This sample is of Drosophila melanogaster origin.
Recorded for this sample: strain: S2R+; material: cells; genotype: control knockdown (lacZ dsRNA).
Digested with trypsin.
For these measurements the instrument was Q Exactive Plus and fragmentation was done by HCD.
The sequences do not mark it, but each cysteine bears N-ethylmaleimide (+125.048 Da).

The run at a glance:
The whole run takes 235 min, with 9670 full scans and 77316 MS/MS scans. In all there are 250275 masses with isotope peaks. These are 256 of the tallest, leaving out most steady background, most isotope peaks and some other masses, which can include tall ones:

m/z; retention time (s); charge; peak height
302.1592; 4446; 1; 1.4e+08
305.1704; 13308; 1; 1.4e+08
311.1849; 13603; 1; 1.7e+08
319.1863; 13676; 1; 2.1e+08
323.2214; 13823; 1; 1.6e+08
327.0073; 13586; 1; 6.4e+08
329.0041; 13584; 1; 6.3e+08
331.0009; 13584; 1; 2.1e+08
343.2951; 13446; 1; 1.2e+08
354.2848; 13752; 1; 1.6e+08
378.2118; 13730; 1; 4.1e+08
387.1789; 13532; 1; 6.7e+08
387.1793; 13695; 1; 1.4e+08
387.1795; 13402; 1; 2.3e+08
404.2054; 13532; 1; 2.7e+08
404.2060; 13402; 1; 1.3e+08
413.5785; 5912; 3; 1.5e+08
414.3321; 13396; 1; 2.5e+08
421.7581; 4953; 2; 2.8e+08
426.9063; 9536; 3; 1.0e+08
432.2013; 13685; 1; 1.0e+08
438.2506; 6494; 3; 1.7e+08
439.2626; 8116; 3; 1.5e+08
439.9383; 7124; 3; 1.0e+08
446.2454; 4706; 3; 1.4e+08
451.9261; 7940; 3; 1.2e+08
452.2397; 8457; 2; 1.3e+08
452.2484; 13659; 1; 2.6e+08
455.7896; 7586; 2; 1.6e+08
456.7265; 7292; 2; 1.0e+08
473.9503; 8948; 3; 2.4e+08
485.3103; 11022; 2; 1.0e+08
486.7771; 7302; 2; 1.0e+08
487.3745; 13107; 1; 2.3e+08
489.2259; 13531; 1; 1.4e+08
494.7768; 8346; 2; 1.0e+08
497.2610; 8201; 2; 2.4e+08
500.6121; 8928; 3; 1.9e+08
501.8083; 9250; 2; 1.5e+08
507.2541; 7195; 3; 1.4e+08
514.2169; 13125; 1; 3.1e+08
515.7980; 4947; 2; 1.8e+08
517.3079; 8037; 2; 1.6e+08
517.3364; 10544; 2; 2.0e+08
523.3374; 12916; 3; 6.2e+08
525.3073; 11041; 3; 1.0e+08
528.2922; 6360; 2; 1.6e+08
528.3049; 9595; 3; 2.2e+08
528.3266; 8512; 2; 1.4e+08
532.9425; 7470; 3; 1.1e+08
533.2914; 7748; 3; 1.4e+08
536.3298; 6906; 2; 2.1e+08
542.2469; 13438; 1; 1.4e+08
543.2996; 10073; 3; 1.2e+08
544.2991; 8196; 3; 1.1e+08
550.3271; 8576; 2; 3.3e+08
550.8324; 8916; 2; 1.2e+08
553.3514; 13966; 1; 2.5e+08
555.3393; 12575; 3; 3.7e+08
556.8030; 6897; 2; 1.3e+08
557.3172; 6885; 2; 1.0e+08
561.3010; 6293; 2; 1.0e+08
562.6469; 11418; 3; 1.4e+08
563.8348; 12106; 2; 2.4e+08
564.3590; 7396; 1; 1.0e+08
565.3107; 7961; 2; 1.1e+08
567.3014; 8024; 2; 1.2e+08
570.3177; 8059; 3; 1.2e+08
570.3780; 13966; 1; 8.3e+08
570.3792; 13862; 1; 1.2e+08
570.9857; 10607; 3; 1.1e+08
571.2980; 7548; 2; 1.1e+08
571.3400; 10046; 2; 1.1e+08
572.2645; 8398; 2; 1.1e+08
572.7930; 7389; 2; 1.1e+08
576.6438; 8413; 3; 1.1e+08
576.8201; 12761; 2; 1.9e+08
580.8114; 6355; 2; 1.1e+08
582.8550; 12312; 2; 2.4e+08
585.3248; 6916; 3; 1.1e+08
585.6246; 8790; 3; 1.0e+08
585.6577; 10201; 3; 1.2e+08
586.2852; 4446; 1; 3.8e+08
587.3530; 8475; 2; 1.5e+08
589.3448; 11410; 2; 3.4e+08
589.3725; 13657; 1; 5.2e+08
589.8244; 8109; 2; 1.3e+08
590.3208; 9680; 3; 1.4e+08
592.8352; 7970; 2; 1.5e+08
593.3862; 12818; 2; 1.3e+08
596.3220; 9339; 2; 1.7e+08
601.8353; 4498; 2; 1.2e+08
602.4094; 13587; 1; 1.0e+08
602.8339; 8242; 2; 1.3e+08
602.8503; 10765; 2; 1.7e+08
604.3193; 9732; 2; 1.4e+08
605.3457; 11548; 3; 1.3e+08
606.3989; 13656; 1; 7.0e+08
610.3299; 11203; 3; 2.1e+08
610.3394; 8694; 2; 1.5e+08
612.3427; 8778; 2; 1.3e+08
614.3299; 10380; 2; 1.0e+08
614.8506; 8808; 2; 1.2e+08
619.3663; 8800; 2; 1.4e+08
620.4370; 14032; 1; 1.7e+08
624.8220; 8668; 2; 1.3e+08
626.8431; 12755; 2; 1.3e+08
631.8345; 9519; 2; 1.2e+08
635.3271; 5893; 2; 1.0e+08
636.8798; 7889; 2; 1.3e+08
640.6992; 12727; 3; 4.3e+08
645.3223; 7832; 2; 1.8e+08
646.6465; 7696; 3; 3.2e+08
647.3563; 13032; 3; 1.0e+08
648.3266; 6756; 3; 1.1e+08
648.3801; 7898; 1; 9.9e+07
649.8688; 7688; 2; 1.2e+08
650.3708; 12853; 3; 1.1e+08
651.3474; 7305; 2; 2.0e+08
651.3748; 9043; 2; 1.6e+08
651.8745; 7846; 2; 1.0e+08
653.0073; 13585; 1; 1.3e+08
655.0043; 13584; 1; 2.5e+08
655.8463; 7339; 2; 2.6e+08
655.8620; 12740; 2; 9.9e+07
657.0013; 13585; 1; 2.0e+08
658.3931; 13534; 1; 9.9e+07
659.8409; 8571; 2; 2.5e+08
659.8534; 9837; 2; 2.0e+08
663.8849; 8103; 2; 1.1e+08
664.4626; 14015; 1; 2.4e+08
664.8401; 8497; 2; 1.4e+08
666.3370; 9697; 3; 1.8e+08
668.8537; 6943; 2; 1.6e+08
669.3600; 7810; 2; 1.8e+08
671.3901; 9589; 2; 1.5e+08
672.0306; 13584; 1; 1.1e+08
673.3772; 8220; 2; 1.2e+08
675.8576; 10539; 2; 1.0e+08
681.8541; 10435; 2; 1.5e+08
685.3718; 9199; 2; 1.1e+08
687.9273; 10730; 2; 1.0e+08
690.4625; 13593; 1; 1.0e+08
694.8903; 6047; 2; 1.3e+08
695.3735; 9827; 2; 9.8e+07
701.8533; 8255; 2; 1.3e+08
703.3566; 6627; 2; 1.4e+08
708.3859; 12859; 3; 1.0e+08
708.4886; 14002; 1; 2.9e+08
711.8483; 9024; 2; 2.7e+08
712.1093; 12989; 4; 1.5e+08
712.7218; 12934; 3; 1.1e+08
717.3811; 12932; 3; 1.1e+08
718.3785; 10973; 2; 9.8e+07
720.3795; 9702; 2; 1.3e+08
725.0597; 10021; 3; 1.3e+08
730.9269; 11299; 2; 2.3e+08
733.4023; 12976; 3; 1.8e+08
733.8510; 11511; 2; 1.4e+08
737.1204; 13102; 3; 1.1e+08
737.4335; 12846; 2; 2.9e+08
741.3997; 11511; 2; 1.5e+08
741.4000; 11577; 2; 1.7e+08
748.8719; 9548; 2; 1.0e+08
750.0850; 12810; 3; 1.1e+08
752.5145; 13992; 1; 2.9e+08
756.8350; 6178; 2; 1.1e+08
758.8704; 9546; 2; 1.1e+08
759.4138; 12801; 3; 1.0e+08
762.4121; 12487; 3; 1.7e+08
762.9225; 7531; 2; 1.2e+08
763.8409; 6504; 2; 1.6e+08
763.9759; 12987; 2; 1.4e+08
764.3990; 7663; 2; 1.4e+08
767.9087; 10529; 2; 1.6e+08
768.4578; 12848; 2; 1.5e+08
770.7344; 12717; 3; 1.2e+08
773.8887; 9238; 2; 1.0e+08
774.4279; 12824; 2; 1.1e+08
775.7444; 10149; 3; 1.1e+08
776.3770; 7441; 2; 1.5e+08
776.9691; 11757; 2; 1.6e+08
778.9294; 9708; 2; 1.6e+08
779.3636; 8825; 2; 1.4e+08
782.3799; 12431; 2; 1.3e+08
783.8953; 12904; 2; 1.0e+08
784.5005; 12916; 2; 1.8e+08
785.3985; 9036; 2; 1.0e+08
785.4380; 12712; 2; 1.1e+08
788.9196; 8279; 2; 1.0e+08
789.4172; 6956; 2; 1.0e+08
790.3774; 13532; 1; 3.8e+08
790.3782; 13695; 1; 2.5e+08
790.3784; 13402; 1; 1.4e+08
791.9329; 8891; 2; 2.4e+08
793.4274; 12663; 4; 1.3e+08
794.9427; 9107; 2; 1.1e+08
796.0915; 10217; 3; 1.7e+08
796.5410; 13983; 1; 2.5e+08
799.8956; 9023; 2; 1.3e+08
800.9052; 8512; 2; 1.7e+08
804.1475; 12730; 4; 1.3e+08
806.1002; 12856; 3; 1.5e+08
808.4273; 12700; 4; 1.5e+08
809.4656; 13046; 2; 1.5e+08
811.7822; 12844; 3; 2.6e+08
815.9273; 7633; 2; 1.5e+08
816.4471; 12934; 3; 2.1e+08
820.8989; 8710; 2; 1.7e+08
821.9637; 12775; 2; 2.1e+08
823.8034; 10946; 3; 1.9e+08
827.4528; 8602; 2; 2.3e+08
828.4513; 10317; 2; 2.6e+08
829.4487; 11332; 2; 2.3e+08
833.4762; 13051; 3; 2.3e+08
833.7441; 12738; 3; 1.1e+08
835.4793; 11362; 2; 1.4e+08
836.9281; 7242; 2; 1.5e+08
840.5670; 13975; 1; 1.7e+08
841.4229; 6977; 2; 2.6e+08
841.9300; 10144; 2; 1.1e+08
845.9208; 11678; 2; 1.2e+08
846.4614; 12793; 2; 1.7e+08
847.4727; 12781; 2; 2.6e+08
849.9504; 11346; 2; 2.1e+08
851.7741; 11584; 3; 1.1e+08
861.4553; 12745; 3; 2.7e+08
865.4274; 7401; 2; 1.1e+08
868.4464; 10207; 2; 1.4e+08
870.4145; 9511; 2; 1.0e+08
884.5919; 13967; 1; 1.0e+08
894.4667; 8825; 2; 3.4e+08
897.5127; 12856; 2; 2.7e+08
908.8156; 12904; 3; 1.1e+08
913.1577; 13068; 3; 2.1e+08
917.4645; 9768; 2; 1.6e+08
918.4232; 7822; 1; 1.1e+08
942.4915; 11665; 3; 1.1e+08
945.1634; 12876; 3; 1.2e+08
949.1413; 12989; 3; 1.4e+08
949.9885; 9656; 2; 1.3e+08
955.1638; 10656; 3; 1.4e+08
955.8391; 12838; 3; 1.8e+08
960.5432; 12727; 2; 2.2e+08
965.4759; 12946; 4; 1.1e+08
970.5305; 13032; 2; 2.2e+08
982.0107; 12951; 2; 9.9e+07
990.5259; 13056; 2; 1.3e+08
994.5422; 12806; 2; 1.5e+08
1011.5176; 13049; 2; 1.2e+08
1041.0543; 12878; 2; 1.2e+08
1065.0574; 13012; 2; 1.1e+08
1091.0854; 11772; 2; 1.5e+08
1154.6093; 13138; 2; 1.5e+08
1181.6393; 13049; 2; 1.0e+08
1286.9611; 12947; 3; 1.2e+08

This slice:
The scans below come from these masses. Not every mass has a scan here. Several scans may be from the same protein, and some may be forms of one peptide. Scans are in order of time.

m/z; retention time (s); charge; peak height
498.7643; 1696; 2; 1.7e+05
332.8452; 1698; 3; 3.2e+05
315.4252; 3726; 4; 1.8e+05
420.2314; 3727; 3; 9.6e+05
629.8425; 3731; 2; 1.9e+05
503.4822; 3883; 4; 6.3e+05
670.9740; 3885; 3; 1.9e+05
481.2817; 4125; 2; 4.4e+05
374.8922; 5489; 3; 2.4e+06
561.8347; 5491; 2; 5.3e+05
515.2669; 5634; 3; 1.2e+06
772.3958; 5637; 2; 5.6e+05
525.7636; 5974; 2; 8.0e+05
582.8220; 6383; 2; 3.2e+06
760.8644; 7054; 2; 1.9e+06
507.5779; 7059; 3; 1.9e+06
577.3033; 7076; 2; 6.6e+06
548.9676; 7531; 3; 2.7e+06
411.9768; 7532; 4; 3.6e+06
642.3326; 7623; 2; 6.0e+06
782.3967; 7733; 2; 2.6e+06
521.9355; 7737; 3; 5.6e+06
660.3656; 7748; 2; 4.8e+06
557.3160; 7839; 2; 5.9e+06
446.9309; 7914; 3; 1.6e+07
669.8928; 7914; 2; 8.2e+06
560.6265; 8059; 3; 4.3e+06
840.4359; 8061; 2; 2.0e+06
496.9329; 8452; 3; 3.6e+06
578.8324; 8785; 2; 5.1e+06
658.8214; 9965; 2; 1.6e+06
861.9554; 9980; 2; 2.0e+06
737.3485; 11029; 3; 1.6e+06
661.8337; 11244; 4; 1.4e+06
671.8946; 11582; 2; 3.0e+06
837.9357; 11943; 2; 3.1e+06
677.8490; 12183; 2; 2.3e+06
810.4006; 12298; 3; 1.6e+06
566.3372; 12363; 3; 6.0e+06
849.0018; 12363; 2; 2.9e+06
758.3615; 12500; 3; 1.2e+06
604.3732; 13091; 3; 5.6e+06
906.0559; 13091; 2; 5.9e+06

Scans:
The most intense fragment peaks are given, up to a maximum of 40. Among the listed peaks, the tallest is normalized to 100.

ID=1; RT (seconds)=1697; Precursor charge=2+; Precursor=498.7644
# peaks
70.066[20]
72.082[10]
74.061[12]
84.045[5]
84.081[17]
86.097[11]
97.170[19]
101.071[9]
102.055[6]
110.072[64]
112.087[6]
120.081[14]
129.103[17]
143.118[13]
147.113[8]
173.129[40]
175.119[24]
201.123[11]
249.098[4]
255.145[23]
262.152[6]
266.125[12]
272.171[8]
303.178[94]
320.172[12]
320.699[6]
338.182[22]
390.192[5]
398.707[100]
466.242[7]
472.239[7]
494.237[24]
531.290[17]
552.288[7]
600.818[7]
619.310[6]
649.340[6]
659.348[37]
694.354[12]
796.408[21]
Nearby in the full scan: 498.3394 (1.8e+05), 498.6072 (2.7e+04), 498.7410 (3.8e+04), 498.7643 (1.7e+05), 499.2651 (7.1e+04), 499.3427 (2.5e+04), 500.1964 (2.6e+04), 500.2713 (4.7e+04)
Likeliest peptide: SIHQLDQR - very strong
Matched peaks: 175.119 y1, 303.178 y2, 531.290 y4, 659.348 y5, 796.408 y6, 398.707 y6²⁺, 201.123 b2, 338.182 b3, 466.242 b4, 694.354 b6, 390.192 y6-NH3²⁺, 320.172 b3-H2O, 173.129 a2, 266.125 HQ internal, 494.237 HQLD internal, 84.045 imm Q-NH3, 86.097 imm L/I, 101.071 imm Q, 110.072 imm H, 112.087 imm R-NH3

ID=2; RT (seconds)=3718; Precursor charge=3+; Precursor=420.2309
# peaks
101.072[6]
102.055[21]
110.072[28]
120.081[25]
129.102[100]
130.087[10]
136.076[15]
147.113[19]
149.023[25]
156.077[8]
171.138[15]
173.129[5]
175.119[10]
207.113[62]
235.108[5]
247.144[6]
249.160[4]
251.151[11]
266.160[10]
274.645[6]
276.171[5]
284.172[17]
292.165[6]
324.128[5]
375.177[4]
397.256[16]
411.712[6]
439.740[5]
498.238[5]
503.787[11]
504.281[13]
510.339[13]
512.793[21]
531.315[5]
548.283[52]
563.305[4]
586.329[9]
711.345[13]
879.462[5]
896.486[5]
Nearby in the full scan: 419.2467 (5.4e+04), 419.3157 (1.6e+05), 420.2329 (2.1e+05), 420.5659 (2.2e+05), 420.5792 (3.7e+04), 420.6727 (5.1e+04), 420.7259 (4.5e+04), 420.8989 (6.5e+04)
Likeliest peptide: SFKQEELLHK - very strong
Matched peaks: 147.113 y1, 284.172 y2, 397.256 y3, 510.339 y4, 896.486 y7, 512.793 y8²⁺, 586.329 y9²⁺, 235.108 b2, 375.177 b6²⁺, 129.102 y1-H2O, 130.087 y1-NH3, 266.160 y2-H2O, 879.462 y7-NH3, 439.740 y7-H2O²⁺, 503.787 y8-H2O²⁺, 504.281 y8-NH3²⁺, 548.283 b9-NH3²⁺, 207.113 a2, 251.151 LH internal, 276.171 FK internal, 101.072 imm Q, 102.055 imm E, 110.072 imm H, 120.081 imm F

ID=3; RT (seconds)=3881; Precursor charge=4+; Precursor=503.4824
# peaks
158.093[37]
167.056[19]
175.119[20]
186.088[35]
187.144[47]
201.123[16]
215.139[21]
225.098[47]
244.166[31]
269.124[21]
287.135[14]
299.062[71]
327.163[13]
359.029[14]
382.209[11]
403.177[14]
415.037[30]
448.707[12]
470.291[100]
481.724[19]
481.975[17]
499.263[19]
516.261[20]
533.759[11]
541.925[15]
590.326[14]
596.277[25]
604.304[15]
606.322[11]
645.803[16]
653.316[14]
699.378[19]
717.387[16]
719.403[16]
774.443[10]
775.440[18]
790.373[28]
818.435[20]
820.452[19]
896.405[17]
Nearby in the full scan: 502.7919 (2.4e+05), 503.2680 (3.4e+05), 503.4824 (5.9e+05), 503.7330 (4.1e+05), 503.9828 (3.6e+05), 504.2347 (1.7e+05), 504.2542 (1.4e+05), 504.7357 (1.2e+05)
Likeliest peptide: SHYDGKEQAVNEHICR - very strong
Matched peaks: 175.119 y1, 403.177 y2, 516.261 y3, 653.316 y4, 327.163 y4²⁺, 896.405 y6, 448.707 y6²⁺, 533.759 y8²⁺, 541.925 y13³⁺, 596.277 y14³⁺, 481.724 y15⁴⁺, 225.098 b2, 158.093 y1-NH3, 481.975 y15⁴⁺ isotope

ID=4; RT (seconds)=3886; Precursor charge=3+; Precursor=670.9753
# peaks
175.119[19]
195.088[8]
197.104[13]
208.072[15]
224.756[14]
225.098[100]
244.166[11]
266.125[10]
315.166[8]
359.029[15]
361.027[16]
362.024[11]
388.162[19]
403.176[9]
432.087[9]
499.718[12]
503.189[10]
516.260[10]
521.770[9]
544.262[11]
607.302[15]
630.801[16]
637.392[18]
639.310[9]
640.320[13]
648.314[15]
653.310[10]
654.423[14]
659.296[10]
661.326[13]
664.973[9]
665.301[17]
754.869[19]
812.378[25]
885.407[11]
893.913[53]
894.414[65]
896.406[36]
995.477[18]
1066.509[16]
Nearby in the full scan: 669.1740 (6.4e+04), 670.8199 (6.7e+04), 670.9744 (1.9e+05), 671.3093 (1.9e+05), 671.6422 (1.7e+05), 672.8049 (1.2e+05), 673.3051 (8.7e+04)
Same neutral mass as scan 3, in a different charge state and at about the same time. Recurring here: that scan's b2, y1, y2, y3 and y6.
Likeliest peptide: SHYDGKEQAVNEHICR - very strong
Matched peaks: 175.119 y1, 403.176 y2, 516.260 y3, 896.406 y6, 995.477 y7, 1066.509 y8, 754.869 y12²⁺, 812.378 y13²⁺, 893.913 y14²⁺, 225.098 b2, 388.162 b3, 503.189 b4, 885.407 y14-NH3²⁺, 499.718 b9-H2O²⁺, 197.104 a2, 664.973 precursor-H2O³⁺, 665.301 precursor-NH3³⁺, 315.166 GKE internal, 894.414 y14²⁺ isotope

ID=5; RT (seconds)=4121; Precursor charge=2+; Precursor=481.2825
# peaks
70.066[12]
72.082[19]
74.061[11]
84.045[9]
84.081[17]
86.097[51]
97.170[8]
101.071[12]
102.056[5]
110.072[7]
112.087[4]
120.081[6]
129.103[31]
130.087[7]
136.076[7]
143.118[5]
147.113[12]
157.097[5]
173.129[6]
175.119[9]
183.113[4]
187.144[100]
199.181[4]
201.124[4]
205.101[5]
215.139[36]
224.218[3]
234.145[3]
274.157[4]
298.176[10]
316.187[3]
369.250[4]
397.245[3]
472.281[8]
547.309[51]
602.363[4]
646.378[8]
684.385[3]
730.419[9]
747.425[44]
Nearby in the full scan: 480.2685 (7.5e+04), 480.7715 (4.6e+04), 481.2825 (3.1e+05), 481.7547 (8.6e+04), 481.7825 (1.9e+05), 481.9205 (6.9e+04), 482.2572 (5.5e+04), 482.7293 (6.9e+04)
Likeliest peptide: TLTVPTTTK - very strong
Matched peaks: 147.113 y1, 547.309 y5, 274.157 y5²⁺, 646.378 y6, 747.425 y7, 215.139 b2, 316.187 b3, 129.103 y1-H2O, 130.087 y1-NH3, 298.176 b3-H2O, 397.245 b4-H2O, 74.061 a1, 187.144 a2, 472.281 precursor-H2O²⁺, 173.129 TV-CO internal, 183.113 TV-H2O internal, 201.124 TV internal, 70.066 imm P, 72.082 imm V, 84.081 imm K-NH3, 86.097 imm L/I

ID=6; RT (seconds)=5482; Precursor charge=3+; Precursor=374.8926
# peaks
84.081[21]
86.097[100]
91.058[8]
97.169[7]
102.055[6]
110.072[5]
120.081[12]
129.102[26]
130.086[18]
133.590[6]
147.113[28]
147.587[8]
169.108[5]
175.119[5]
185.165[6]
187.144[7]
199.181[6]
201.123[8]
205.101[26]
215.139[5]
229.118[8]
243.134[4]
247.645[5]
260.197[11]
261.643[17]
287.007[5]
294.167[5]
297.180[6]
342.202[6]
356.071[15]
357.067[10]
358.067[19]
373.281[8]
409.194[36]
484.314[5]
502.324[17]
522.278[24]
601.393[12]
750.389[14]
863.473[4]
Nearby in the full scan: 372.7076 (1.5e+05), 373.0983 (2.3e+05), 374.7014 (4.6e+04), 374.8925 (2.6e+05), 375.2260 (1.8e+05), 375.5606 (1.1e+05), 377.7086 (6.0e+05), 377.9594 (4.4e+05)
Likeliest peptide: RHDLVELIK - very strong
Matched peaks: 147.113 y1, 260.197 y2, 373.281 y3, 187.144 y3²⁺, 502.324 y4, 601.393 y5, 294.167 b2, 147.587 b2²⁺, 409.194 b3, 205.101 b3²⁺, 522.278 b4, 261.643 b4²⁺, 750.389 b6, 863.473 b7, 129.102 y1-H2O, 130.086 y1-NH3, 484.314 y4-H2O, 201.123 DL-CO internal, 215.139 EL-CO internal, 229.118 DL internal, 243.134 EL internal, 342.202 LVE internal, 84.081 imm K-NH3, 86.097 imm L/I, 102.055 imm E, 110.072 imm H

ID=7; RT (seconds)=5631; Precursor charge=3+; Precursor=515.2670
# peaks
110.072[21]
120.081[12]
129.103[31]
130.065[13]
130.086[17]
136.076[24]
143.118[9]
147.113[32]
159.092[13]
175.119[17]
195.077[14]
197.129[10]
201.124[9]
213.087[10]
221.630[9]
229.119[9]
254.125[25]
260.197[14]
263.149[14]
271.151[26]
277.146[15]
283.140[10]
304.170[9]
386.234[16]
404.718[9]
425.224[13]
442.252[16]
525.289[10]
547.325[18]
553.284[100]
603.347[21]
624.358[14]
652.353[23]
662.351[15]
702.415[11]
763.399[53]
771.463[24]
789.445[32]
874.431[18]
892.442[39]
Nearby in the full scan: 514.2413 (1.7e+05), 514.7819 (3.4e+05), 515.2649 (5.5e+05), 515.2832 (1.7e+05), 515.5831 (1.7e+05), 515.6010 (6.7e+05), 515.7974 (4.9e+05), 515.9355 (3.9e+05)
Likeliest peptide: NRPGQVETDTWLK - very strong
Matched peaks: 147.113 y1, 260.197 y2, 547.325 y4, 662.351 y5, 763.399 y6, 892.442 y7, 271.151 b2, 425.224 b4, 553.284 b5, 277.146 b5²⁺, 652.353 b6, 129.103 y1-H2O, 130.086 y1-NH3, 874.431 y7-H2O, 254.125 b2-NH3, 525.289 a5, 624.358 a6, 201.124 VE-CO internal, 229.119 VE internal, 283.140 PGQ internal, 159.092 imm W

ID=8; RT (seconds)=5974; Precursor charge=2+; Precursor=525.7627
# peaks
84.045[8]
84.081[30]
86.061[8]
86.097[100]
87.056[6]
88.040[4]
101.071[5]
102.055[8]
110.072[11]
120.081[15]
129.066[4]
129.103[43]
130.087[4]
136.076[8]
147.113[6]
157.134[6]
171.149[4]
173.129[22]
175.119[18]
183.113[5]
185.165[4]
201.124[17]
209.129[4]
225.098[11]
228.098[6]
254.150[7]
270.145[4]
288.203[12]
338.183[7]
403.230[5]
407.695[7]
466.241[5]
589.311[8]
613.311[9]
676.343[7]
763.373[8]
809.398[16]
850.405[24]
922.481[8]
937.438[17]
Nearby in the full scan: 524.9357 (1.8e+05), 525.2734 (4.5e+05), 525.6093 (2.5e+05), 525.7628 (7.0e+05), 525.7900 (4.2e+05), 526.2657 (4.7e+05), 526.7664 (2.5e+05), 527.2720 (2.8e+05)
Likeliest peptide: LSSSSWLDR - very strong
Matched peaks: 175.119 y1, 403.230 y3, 589.311 y4, 676.343 y5, 763.373 y6, 850.405 y7, 937.438 y8, 201.124 b2, 183.113 b2-H2O, 270.145 b3-H2O, 173.129 a2, 86.097 imm L/I, 88.040 imm D

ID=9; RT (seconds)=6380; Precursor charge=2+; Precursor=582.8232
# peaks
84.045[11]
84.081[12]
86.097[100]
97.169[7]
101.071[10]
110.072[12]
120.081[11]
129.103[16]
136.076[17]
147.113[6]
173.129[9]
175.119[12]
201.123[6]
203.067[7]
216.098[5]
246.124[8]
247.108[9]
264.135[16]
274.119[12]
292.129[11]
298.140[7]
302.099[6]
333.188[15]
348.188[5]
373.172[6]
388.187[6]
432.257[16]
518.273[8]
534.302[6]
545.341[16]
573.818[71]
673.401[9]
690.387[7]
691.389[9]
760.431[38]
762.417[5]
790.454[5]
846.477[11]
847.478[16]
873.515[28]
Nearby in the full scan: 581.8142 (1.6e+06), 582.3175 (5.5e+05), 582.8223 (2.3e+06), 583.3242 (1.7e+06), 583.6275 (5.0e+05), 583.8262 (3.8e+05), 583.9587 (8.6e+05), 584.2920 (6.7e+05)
Likeliest peptide: QYISQLVASR - very strong
Matched peaks: 175.119 y1, 333.188 y3, 432.257 y4, 545.341 y5, 673.401 y6, 760.431 y7, 873.515 y8, 292.129 b2, 274.119 b2-H2O, 388.187 b3-NH3, 101.071 a1, 264.135 a2, 573.818 precursor-H2O²⁺, 173.129 IS-CO internal, 201.123 IS internal, 216.098 SQ internal, 84.045 imm Q-NH3, 86.097 imm L/I, 136.076 imm Y

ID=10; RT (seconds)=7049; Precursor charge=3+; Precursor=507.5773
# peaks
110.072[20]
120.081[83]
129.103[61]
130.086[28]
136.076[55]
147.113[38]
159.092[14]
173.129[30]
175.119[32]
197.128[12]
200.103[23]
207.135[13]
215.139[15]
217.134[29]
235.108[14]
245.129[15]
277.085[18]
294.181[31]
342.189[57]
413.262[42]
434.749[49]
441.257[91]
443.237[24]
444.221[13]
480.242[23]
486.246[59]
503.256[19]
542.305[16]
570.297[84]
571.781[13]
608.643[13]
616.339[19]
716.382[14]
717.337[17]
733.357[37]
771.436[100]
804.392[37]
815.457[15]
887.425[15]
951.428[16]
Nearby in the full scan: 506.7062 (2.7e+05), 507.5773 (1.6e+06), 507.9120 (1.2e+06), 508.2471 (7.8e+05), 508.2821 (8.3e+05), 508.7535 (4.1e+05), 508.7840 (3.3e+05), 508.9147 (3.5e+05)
Likeliest peptide: RGQVEM(ox)AYEFFK - very strong
Matched peaks: 147.113 y1, 294.181 y2, 733.357 y5, 804.392 y6, 342.189 b3, 441.257 b4, 570.297 b5, 717.337 b6, 951.428 b8, 129.103 y1-H2O, 130.086 y1-NH3, 887.425 y7-CH4SO, 413.262 a4, 542.305 a5, 486.246 precursor-CH4SO³⁺, 235.108 AY internal, 277.085 EM(ox) internal, 120.081 imm F, 136.076 imm Y

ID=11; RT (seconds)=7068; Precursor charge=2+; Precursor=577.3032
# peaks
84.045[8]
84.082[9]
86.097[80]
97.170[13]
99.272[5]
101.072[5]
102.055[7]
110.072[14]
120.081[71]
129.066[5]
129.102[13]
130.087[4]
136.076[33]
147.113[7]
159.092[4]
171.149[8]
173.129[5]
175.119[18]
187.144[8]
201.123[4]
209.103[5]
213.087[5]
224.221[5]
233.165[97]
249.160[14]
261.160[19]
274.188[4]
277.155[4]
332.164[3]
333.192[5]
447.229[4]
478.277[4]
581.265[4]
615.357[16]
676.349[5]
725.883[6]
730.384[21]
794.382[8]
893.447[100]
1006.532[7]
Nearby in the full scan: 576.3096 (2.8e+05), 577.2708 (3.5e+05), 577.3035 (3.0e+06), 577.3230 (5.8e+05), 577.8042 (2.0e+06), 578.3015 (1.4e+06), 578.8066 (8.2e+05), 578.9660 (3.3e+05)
Likeliest peptide: FIYDNNLVR - very strong
Matched peaks: 175.119 y1, 274.188 y2, 615.357 y5, 730.384 y6, 893.447 y7, 447.229 y7²⁺, 1006.532 y8, 261.160 b2, 233.165 a2, 249.160 IY-CO internal, 277.155 IY internal, 86.097 imm L/I, 120.081 imm F, 136.076 imm Y

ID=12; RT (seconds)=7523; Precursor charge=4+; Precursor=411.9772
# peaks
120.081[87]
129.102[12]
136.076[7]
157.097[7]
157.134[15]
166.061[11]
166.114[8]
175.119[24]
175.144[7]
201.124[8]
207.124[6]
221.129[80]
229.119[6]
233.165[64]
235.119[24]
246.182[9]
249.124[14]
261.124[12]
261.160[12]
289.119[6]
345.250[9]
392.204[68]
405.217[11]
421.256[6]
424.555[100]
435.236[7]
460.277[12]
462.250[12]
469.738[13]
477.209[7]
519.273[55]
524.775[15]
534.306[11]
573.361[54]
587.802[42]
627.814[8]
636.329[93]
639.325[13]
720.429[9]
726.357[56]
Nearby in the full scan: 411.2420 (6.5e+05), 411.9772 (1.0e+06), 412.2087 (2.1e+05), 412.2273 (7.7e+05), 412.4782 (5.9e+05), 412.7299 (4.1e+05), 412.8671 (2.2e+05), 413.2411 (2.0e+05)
Likeliest peptide: LFLPHVESVYERR - very strong
Matched peaks: 175.119 y1, 166.114 y2²⁺, 405.217 y6²⁺, 469.738 y7²⁺, 519.273 y8²⁺, 587.802 y9²⁺, 392.204 y9³⁺, 636.329 y10²⁺, 424.555 y10³⁺, 261.160 b2, 462.250 b8²⁺, 627.814 y10-NH3²⁺, 233.165 a2, 201.124 VE-CO internal, 207.124 PH-CO internal, 229.119 VE internal, 235.119 PH internal, 120.081 imm F, 136.076 imm Y

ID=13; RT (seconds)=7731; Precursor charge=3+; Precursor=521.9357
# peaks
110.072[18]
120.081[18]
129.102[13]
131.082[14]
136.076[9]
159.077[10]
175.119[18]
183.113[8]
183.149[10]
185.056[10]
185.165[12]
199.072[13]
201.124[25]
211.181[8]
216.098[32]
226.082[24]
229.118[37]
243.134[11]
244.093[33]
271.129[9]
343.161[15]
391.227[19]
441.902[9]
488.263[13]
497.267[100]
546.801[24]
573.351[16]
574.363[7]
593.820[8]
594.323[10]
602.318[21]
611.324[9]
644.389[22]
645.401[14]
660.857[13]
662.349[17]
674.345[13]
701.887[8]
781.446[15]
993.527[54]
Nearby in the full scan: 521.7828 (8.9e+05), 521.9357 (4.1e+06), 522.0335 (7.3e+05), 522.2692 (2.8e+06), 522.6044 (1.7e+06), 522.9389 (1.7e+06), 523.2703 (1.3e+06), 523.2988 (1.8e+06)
Likeliest peptide: NEVEVPDHAWLVR - very strong
Matched peaks: 175.119 y1, 573.351 y4, 644.389 y5, 781.446 y6, 391.227 y6²⁺, 993.527 y8, 497.267 y8²⁺, 546.801 y9²⁺, 611.324 y10²⁺, 660.857 y11²⁺, 244.093 b2, 343.161 b3, 488.263 y8-H2O²⁺, 602.318 y10-H2O²⁺, 226.082 b2-H2O, 216.098 a2, 201.124 EV-CO internal, 229.118 EV internal, 110.072 imm H

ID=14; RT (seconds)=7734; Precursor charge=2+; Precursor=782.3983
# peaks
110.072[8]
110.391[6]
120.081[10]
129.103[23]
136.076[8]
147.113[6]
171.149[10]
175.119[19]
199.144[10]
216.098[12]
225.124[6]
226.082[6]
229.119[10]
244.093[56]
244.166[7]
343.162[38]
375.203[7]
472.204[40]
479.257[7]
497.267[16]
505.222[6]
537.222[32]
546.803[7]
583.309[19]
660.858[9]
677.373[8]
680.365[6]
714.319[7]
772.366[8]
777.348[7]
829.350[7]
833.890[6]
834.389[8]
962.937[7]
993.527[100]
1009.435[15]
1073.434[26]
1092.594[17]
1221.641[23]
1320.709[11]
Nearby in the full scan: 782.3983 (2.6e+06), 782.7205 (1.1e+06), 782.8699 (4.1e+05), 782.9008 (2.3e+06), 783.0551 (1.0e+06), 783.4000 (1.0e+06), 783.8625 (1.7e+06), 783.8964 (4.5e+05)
Same neutral mass as scan 13, at another charge and at about the same time. Shared peaks include scan 13's b2, b3, y1, y8, y8²⁺, y9²⁺ and y11²⁺.
Likeliest peptide: NEVEVPDHAWLVR - strong
Matched peaks: 175.119 y1, 993.527 y8, 497.267 y8²⁺, 1092.594 y9, 546.803 y9²⁺, 1221.641 y10, 1320.709 y11, 660.858 y11²⁺, 244.093 b2, 343.162 b3, 472.204 b4, 226.082 b2-H2O, 216.098 a2, 229.119 EV internal, 110.072 imm H

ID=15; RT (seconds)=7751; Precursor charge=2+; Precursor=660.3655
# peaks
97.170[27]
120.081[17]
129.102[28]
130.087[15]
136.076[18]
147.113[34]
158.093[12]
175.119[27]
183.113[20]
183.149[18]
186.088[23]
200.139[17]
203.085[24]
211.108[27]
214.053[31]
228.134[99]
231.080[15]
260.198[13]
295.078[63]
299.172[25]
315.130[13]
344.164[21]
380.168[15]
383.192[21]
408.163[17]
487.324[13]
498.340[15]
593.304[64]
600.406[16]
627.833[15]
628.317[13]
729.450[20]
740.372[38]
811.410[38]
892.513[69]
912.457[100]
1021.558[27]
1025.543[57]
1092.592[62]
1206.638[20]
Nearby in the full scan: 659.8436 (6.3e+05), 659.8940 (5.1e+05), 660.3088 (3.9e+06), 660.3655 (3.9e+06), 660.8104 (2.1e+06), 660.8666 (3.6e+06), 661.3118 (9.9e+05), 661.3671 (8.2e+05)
Likeliest peptide: INAEYEIQVIK - very strong
Matched peaks: 147.113 y1, 260.198 y2, 487.324 y4, 600.406 y5, 729.450 y6, 892.513 y7, 1021.558 y8, 1092.592 y9, 1206.638 y10, 228.134 b2, 299.172 b3, 129.102 y1-H2O, 130.087 y1-NH3, 211.108 b2-NH3, 200.139 a2, 315.130 NAE internal, 136.076 imm Y
Probable co-eluting peptide: M(ox)M(ox)ITAFPSSFR [z=2] - 175.119 y1, 295.078 b2, 408.163 b3, 593.304 y5, 740.372 y6, 811.410 y7, 912.457 y8, 1025.543 y9

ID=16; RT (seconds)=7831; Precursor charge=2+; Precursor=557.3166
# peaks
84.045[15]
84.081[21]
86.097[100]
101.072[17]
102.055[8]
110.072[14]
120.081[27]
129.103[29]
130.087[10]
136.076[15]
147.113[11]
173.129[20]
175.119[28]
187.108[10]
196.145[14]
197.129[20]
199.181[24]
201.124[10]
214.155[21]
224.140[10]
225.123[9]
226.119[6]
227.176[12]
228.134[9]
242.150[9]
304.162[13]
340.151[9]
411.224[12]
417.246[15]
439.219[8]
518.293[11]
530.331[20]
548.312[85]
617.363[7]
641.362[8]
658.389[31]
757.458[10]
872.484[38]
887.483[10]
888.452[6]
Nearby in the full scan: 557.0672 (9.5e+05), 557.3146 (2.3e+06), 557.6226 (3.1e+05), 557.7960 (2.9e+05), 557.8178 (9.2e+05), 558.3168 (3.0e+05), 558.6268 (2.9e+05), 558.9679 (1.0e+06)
Likeliest peptide: QLDVQLLER - very strong
Matched peaks: 175.119 y1, 304.162 y2, 417.246 y3, 530.331 y4, 658.389 y5, 757.458 y6, 872.484 y7, 242.150 b2, 641.362 y5-NH3, 224.140 b2-H2O, 225.123 b2-NH3, 340.151 b3-NH3, 439.219 b4-NH3, 101.072 a1, 214.155 a2, 548.312 precursor-H2O²⁺, 199.181 LL-CO internal, 227.176 LL internal, 228.134 VQ internal, 84.045 imm E-H2O, 86.097 imm L/I, 102.055 imm E

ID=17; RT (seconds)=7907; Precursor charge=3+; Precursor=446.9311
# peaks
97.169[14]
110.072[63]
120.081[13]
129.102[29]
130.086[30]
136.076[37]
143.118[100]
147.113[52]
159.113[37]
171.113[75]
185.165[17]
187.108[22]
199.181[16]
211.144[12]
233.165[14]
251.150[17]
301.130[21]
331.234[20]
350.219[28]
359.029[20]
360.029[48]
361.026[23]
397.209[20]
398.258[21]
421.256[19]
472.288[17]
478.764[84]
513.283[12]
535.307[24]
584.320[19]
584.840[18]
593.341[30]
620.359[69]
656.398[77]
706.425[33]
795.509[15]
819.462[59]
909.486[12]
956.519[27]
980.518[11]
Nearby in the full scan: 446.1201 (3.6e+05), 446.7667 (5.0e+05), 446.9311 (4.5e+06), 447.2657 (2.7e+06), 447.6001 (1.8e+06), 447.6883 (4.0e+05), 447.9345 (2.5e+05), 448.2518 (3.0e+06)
Likeliest peptide: VAVIHYPLDAIK - very strong
Matched peaks: 147.113 y1, 331.234 y3, 656.398 y6, 819.462 y7, 956.519 y8, 478.764 y8²⁺, 535.307 y9²⁺, 584.840 y10²⁺, 620.359 y11²⁺, 171.113 b2, 129.102 y1-H2O, 130.086 y1-NH3, 143.118 a2, 211.144 PL internal, 251.150 IH internal, 301.130 HY internal, 350.219 VIH internal, 397.209 PLDA internal, 421.256 AVIH internal, 513.283 VIHY internal, 110.072 imm H, 136.076 imm Y

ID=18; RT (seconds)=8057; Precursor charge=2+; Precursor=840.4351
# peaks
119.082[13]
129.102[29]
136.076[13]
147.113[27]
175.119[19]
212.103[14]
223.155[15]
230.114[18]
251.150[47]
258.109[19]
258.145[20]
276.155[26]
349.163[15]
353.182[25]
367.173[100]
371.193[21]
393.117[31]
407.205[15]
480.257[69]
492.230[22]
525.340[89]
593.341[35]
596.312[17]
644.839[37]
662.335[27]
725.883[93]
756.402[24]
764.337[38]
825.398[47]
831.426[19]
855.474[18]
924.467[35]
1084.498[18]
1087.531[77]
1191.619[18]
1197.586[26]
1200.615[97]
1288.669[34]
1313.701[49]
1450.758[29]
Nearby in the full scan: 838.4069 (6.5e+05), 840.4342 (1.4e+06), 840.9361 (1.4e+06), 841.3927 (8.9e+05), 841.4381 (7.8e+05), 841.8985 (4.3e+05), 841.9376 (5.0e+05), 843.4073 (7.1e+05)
Likeliest peptide: TQHLLYVYGLTDEK - very strong
Matched peaks: 147.113 y1, 276.155 y2, 492.230 y4, 662.335 y6, 825.398 y7, 924.467 y8, 1087.531 y9, 1200.615 y10, 1313.701 y11, 1450.758 y12, 725.883 y12²⁺, 230.114 b2, 367.173 b3, 480.257 b4, 593.341 b5, 756.402 b6, 855.474 b7, 129.102 y1-H2O, 258.145 y2-H2O, 212.103 b2-H2O, 349.163 b3-H2O, 831.426 precursor-H2O²⁺, 223.155 HL-CO internal, 251.150 HL internal, 136.076 imm Y

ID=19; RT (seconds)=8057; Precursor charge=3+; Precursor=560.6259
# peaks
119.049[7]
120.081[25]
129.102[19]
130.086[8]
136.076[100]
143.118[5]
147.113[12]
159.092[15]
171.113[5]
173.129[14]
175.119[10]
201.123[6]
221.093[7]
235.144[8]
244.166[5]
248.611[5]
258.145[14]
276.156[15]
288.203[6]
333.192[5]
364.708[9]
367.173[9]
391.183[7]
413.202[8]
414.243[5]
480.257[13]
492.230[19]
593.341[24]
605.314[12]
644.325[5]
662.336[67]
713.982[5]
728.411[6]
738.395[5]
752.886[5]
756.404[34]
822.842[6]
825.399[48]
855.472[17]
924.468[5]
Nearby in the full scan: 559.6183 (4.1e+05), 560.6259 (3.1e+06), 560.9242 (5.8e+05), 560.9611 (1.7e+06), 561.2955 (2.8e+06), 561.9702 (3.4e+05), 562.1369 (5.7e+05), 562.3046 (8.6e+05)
Same neutral mass as scan 18, in a different charge state and at about the same time. Recurring here: scan 18's b6, b7, y1, y2, y4, y6, y7 and y8.
Likeliest peptide: TQHLLYVYGLTDEK - very strong
Matched peaks: 147.113 y1, 276.156 y2, 391.183 y3, 492.230 y4, 605.314 y5, 662.336 y6, 825.399 y7, 413.202 y7²⁺, 924.468 y8, 367.173 b3, 480.257 b4, 593.341 b5, 756.404 b6, 855.472 b7, 129.102 y1-H2O, 130.086 y1-NH3, 258.145 y2-H2O, 644.325 y6-H2O, 738.395 b6-H2O, 728.411 a6, 143.118 GL-CO internal, 171.113 GL internal, 221.093 YG internal, 136.076 imm Y

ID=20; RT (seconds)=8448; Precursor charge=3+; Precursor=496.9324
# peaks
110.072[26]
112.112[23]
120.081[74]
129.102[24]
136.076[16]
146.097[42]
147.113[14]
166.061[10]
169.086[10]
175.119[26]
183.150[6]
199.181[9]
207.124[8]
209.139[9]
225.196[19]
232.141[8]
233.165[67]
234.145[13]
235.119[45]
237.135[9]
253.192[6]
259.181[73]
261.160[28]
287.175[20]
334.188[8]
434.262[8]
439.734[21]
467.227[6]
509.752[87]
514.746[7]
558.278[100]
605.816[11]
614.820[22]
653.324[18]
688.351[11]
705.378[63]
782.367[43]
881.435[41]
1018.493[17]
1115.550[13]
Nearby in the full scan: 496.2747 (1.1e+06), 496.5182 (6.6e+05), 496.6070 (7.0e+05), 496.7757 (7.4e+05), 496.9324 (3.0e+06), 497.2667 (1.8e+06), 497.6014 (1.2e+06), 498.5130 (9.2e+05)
Against scan 12, the neutral mass is about 156.10 Da lighter. The peaks in common include that scan's b2 and y1. Shifted by that mass, divided by the ion's charge: scan 12's y9²⁺ to 509.752 (y8²⁺ here), y10²⁺ to 558.278 (y9²⁺ here).
Likeliest peptide: LFLPHVESVYER - very strong
Matched peaks: 175.119 y1, 467.227 y3, 653.324 y5, 782.367 y6, 881.435 y7, 1018.493 y8, 509.752 y8²⁺, 1115.550 y9, 558.278 y9²⁺, 614.820 y10²⁺, 688.351 y11²⁺, 261.160 b2, 605.816 y10-H2O²⁺, 233.165 a2, 207.124 PH-CO internal, 209.139 HV-CO internal, 235.119 PH internal, 237.135 HV internal, 334.188 PHV internal, 110.072 imm H, 120.081 imm F, 136.076 imm Y

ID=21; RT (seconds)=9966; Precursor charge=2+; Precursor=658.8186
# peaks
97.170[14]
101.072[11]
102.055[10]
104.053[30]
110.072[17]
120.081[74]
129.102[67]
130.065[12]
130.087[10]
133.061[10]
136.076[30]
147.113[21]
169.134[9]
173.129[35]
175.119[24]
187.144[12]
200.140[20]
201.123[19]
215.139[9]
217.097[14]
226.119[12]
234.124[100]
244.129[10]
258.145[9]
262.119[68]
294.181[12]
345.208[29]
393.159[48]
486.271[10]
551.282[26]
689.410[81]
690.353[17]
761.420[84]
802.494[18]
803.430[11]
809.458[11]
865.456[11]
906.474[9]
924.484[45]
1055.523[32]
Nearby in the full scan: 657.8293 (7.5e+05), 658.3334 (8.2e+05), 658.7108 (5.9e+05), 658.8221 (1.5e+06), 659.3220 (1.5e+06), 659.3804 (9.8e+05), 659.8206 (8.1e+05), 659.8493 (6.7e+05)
Likeliest peptide: NFMYPIFQEK - very strong
Matched peaks: 147.113 y1, 551.282 y4, 761.420 y6, 924.484 y7, 1055.523 y8, 262.119 b2, 393.159 b3, 129.102 y1-H2O, 130.087 y1-NH3, 258.145 y2-H2O, 906.474 y7-H2O, 234.124 a2, 486.271 PIFQ internal, 101.072 imm Q, 102.055 imm E, 104.053 imm M, 120.081 imm F, 136.076 imm Y

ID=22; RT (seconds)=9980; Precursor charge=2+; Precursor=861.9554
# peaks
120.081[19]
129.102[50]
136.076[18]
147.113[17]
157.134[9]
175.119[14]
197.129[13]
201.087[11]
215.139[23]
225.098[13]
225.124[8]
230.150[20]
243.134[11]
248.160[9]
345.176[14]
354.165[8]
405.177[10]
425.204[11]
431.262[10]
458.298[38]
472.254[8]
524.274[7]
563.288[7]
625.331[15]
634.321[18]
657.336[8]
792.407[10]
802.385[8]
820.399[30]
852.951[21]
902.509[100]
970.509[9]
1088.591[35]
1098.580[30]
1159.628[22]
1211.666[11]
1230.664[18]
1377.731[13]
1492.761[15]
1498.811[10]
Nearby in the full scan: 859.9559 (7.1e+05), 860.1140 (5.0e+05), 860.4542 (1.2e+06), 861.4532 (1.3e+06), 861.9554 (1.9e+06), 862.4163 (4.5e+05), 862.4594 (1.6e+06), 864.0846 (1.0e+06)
Likeliest peptide: HSSSILPLLNEDELR - strong
Matched peaks: 175.119 y1, 1098.580 y9, 1211.666 y10, 1498.811 y13, 225.098 b2, 625.331 b6, 852.951 precursor-H2O²⁺
Probable co-eluting peptide: TKDFAAWPQFVNAVK [z=2] - 147.113 y1, 230.150 b2, 345.176 b3, 431.262 y4, 634.321 b6, 820.399 b7, 902.509 y8, 1088.591 y9, 1159.628 y10, 1230.664 y11, 1377.731 y12, 1492.761 y13

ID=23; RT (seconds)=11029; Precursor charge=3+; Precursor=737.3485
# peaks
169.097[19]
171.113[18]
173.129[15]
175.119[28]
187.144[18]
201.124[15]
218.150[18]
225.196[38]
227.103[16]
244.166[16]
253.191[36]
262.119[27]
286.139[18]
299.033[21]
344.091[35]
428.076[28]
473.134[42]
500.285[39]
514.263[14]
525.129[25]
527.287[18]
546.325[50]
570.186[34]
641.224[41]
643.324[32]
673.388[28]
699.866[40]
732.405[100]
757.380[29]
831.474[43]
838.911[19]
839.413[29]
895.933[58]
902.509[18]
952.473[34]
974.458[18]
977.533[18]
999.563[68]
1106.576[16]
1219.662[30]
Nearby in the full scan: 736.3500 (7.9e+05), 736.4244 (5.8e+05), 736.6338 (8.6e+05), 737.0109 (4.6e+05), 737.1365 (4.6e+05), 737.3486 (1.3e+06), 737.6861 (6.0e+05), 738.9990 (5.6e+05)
Likeliest peptide: unidentified

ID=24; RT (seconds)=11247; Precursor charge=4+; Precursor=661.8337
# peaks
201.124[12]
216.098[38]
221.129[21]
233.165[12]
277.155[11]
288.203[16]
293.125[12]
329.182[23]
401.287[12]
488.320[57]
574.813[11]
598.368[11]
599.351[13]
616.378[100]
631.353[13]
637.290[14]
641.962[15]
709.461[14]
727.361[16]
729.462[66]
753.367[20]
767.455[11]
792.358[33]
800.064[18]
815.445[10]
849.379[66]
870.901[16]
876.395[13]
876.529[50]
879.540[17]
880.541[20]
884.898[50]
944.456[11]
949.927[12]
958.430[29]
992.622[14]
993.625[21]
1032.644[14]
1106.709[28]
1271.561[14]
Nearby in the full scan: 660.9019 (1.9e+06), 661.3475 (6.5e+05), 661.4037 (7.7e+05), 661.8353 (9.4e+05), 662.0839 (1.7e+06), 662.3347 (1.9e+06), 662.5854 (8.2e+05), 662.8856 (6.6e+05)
Likeliest peptide: SKNDSESWSLHPTNNAFLQSILR - strong
Matched peaks: 288.203 y2, 401.287 y3, 488.320 y4, 616.378 y5, 729.462 y6, 876.529 y7, 1271.561 b11, 792.358 b14²⁺, 849.379 b15²⁺, 884.898 b16²⁺, 958.430 b17²⁺, 598.368 y5-H2O, 599.351 y5-NH3, 949.927 b17-NH3²⁺, 201.124 SL internal, 216.098 TN internal, 329.182 LQS internal

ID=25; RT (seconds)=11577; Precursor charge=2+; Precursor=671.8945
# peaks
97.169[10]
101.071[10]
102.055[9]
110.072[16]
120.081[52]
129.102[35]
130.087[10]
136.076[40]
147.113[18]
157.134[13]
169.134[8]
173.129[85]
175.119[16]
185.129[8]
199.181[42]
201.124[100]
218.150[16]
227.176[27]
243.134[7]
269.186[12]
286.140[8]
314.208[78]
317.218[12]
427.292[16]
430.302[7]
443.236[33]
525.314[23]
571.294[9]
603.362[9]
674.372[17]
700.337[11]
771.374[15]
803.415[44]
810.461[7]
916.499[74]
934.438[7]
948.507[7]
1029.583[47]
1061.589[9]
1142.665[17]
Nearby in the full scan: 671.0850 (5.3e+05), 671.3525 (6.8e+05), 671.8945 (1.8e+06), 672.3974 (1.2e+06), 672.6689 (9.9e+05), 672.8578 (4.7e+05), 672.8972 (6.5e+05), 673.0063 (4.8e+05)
Likeliest peptide: SLLLLEDELVAK - very strong
Matched peaks: 147.113 y1, 218.150 y2, 317.218 y3, 430.302 y4, 674.372 y6, 803.415 y7, 916.499 y8, 1029.583 y9, 1142.665 y10, 201.124 b2, 314.208 b3, 427.292 b4, 129.102 y1-H2O, 130.087 y1-NH3, 173.129 a2, 199.181 LL-CO internal, 227.176 LL internal, 243.134 LE internal, 102.055 imm E

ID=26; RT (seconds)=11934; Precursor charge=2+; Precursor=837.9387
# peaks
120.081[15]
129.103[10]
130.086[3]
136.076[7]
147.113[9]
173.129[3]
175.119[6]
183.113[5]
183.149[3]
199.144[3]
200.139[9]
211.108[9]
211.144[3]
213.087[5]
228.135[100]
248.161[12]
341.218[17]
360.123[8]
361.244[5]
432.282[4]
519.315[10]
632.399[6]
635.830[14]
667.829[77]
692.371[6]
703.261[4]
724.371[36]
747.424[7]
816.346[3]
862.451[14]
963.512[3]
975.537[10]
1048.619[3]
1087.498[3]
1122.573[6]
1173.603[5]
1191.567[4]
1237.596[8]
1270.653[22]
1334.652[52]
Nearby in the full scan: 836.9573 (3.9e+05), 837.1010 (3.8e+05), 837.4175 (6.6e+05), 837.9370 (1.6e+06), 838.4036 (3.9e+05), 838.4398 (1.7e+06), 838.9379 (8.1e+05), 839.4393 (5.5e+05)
Likeliest peptide: LNLPDM(ox)LDDISALTK - strong
Matched peaks: 147.113 y1, 248.161 y2, 361.244 y3, 432.282 y4, 519.315 y5, 632.399 y6, 747.424 y7, 862.451 y8, 975.537 y9, 1122.573 y10, 1237.596 y11, 1334.652 y12, 667.829 y12²⁺, 724.371 y13²⁺, 228.135 b2, 341.218 b3, 129.103 y1-H2O, 130.086 y1-NH3, 1173.603 y11-CH4SO, 1270.653 y12-CH4SO, 635.830 y12-CH4SO²⁺, 692.371 y13-CH4SO²⁺, 211.108 b2-NH3, 200.139 a2, 183.149 LP-CO internal, 211.144 LP internal, 213.087 PD internal, 360.123 PDM(ox) internal, 703.261 PDM(ox)LDD internal

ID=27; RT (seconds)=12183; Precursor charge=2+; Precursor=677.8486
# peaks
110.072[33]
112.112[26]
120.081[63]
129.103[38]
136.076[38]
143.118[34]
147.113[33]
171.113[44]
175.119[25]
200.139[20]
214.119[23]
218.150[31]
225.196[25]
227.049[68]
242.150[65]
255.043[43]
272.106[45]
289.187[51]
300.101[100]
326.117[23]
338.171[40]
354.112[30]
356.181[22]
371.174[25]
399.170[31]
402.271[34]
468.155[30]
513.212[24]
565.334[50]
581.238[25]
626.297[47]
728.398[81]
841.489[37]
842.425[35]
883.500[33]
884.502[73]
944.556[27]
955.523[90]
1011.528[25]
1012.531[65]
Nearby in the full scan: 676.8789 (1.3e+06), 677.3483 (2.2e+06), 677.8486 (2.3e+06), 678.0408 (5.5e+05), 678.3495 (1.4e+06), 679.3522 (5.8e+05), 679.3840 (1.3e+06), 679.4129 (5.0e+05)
Likeliest peptide: CAVNLYYLAAK picked at isotope +1 - very strong
Matched peaks: 147.113 y1, 218.150 y2, 289.187 y3, 402.271 y4, 565.334 y5, 728.398 y6, 841.489 y7, 955.523 y8, 300.101 b2, 399.170 b3, 513.212 b4, 626.297 b5, 129.103 y1-H2O, 200.139 y2-H2O, 272.106 a2, 371.174 a3, 143.118 AV-CO internal, 171.113 AV internal, 214.119 VN internal, 136.076 imm Y

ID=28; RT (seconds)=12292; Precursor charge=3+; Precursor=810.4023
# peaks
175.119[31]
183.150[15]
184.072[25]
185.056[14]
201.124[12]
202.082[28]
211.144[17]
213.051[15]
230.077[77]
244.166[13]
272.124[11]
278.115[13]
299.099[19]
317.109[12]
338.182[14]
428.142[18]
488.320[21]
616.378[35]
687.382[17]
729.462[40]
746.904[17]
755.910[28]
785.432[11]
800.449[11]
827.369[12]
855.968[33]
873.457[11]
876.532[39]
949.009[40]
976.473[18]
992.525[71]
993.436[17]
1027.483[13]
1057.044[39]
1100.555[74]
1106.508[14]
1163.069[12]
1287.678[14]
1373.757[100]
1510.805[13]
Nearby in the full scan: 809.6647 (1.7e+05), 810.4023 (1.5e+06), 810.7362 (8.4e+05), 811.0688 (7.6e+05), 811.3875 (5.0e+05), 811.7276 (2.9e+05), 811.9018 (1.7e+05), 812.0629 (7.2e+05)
Relative to scan 24, the neutral mass is about 215.12 Da lighter. Shared peaks include that scan's y4, y5, y6 and y7.
Likeliest peptide: NDSESWSLHPTNNAFLQSILR - very strong
Matched peaks: 175.119 y1, 488.320 y4, 616.378 y5, 729.462 y6, 876.532 y7, 1373.757 y12, 687.382 y12²⁺, 1510.805 y13, 755.910 y13²⁺, 855.968 y15²⁺, 949.009 y16²⁺, 992.525 y17²⁺, 1057.044 y18²⁺, 1100.555 y19²⁺, 230.077 b2, 317.109 b3, 746.904 y13-H2O²⁺, 213.051 b2-NH3, 299.099 b3-H2O, 428.142 b4-H2O, 202.082 a2, 201.124 SL internal, 338.182 SLH internal

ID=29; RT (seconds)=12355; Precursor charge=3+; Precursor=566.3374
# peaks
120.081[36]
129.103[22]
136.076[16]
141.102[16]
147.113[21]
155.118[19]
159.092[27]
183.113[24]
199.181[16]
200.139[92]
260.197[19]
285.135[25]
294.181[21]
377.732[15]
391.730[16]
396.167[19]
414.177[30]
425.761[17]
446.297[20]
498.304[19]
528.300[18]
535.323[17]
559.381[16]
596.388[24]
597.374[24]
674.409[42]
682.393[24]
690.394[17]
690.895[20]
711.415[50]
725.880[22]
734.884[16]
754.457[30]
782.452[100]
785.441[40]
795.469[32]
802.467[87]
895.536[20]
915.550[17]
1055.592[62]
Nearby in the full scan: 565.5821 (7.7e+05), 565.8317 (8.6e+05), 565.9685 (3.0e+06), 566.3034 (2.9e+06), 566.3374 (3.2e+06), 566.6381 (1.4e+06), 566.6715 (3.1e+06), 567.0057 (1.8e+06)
Likeliest peptide: LRDLVNALQDLSVLK - very strong
Matched peaks: 147.113 y1, 260.197 y2, 446.297 y4, 559.381 y5, 674.409 y6, 802.467 y7, 915.550 y8, 498.304 b4, 597.374 b5, 711.415 b6, 782.452 b7, 391.730 b7²⁺, 895.536 b8, 129.103 y1-H2O, 785.441 y7-NH3, 754.457 a7

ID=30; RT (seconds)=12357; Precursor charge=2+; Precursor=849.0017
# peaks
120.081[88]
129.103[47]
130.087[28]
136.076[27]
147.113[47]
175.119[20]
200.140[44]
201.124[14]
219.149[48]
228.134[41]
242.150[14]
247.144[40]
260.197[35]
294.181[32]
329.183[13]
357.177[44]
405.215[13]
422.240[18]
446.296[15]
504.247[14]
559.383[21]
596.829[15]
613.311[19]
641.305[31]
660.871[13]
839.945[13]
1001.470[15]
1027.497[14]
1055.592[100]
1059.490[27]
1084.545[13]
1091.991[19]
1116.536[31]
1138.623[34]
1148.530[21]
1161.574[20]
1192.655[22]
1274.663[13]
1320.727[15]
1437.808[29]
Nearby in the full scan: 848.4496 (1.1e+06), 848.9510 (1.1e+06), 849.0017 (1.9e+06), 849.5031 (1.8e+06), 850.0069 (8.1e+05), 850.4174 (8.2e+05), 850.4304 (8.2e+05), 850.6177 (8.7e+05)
Same neutral mass as scan 29, at another charge and at about the same time. The peaks in common include scan 29's y1, y2, y4 and y5.
Likeliest peptide: LRDLVNALQDLSVLK - strong
Matched peaks: 147.113 y1, 260.197 y2, 446.296 y4, 559.383 y5, 1138.623 b10, 1437.808 b13, 129.103 y1-H2O, 130.087 y1-NH3, 1320.727 b12-H2O, 660.871 b12-H2O²⁺
Probable co-eluting peptide: NIEFHPYLFIQFK [z=2] - 228.134 b2, 294.181 y2, 357.177 b3, 422.240 y3, 504.247 b4, 641.305 b5, 1055.592 y8, 1161.574 b9, 1192.655 y9, 1274.663 b10

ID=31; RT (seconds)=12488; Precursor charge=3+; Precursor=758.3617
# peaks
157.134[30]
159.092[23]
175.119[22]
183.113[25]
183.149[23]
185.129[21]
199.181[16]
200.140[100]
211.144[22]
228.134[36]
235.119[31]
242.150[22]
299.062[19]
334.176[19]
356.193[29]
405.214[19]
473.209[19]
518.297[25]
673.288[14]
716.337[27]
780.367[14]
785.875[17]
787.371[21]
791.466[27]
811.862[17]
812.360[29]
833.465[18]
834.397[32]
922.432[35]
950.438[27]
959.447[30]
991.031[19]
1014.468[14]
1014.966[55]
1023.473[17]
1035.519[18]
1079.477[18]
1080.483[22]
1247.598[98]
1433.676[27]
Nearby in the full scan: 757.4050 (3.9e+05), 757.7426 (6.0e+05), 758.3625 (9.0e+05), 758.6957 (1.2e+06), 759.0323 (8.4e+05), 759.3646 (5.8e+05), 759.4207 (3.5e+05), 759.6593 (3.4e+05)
Likeliest peptide: NLQYSPHWPDIGLEFCTK - strong
Matched peaks: 922.432 y7, 1035.519 y8, 1247.598 y10, 1433.676 y11, 785.875 y12²⁺, 834.397 y13²⁺, 959.447 y15²⁺, 1023.473 y16²⁺, 228.134 b2, 356.193 b3, 950.438 y15-H2O²⁺, 1014.468 y16-H2O²⁺, 1014.966 y16-NH3²⁺, 200.140 a2, 235.119 PH internal, 242.150 LQ internal, 405.214 LQY internal, 159.092 imm W

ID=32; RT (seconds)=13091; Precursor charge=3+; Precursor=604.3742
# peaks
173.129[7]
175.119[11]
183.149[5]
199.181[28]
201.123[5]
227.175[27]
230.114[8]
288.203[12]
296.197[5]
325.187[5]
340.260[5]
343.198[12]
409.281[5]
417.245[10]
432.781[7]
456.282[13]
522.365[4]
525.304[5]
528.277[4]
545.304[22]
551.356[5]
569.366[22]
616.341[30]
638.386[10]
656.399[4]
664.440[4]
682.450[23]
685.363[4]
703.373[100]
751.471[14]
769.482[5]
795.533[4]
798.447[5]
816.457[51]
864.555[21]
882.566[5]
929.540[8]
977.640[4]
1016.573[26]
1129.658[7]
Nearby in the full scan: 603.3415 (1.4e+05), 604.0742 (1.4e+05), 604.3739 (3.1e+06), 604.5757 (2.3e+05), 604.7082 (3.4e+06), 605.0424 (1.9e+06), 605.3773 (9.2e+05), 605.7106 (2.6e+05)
Likeliest peptide: ILITQILSILSAQELR - very strong
Matched peaks: 175.119 y1, 288.203 y2, 417.245 y3, 545.304 y4, 616.341 y5, 703.373 y6, 816.457 y7, 929.540 y8, 1016.573 y9, 1129.658 y10, 227.175 b2, 340.260 b3, 569.366 b5, 682.450 b6, 795.533 b7, 882.566 b8, 528.277 y4-NH3, 685.363 y6-H2O, 798.447 y7-H2O, 551.356 b5-H2O, 664.440 b6-H2O, 864.555 b8-H2O, 977.640 b9-H2O, 199.181 a2, 173.129 LS-CO internal, 201.123 LS internal, 230.114 TQ internal, 325.187 ITQ-H2O internal, 343.198 ITQ internal, 456.282 LITQ internal

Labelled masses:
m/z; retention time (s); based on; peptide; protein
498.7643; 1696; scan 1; SIHQLDQR; rod
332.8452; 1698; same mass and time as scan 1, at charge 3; SIHQLDQR; rod
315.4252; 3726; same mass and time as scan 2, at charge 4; SFKQEELLHK; a variant or close relative of rod
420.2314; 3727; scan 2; SFKQEELLHK; a variant or close relative of rod
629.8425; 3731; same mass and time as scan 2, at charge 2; SFKQEELLHK; a variant or close relative of rod
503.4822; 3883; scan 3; SHYDGKEQAVNEHICR; rod
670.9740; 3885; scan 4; SHYDGKEQAVNEHICR; rod
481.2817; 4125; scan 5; TLTVPTTTK; rod
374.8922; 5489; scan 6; RHDLVELIK; rod
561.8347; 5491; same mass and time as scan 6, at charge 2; RHDLVELIK; rod
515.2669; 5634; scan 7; NRPGQVETDTWLK; rod
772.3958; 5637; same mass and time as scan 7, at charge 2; NRPGQVETDTWLK; rod
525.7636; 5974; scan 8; LSSSSWLDR; rod
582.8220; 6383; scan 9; QYISQLVASR; rod
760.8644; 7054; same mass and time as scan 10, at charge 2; RGQVEM(ox)AYEFFK; rod
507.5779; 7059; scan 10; RGQVEM(ox)AYEFFK; rod
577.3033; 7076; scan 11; FIYDNNLVR; rod
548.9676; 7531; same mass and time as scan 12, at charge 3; LFLPHVESVYERR; rod
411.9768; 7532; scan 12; LFLPHVESVYERR; rod
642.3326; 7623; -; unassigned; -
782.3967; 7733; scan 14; NEVEVPDHAWLVR; rod
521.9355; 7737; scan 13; NEVEVPDHAWLVR; rod
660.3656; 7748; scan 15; INAEYEIQVIK; rod
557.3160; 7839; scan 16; QLDVQLLER; rod
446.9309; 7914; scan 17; VAVIHYPLDAIK; rod
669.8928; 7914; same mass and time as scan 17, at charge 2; VAVIHYPLDAIK; rod
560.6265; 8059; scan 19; TQHLLYVYGLTDEK; rod
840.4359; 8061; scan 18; TQHLLYVYGLTDEK; rod
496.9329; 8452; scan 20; LFLPHVESVYER; rod
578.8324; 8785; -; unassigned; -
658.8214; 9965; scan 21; NFMYPIFQEK; rod
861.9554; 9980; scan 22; HSSSILPLLNEDELR; rod
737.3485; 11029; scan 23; unassigned; -
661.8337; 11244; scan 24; SKNDSESWSLHPTNNAFLQSILR; rod
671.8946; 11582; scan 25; SLLLLEDELVAK; rod
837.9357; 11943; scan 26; LNLPDM(ox)LDDISALTK; rod
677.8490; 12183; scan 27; CAVNLYYLAAK picked at isotope +1; rod
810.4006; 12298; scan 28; NDSESWSLHPTNNAFLQSILR; rod
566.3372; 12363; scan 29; LRDLVNALQDLSVLK; rod
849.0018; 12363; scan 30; LRDLVNALQDLSVLK; rod
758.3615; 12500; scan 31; NLQYSPHWPDIGLEFCTK; rod
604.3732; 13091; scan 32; ILITQILSILSAQELR; rod
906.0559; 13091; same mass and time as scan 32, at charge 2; ILITQILSILSAQELR; rod

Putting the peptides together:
- Scans 1, 2, 3, 4, 5, 6, 7, 8, 9, 10, 11, 12, 13, 14, 15, 16, 17, 18, 19, 20, 21, 22, 24, 25, 26, 27, 28, 29, 30, 31 and 32: 27 peptides of Rough deal (rod, Q9V9W7) or of its close relatives.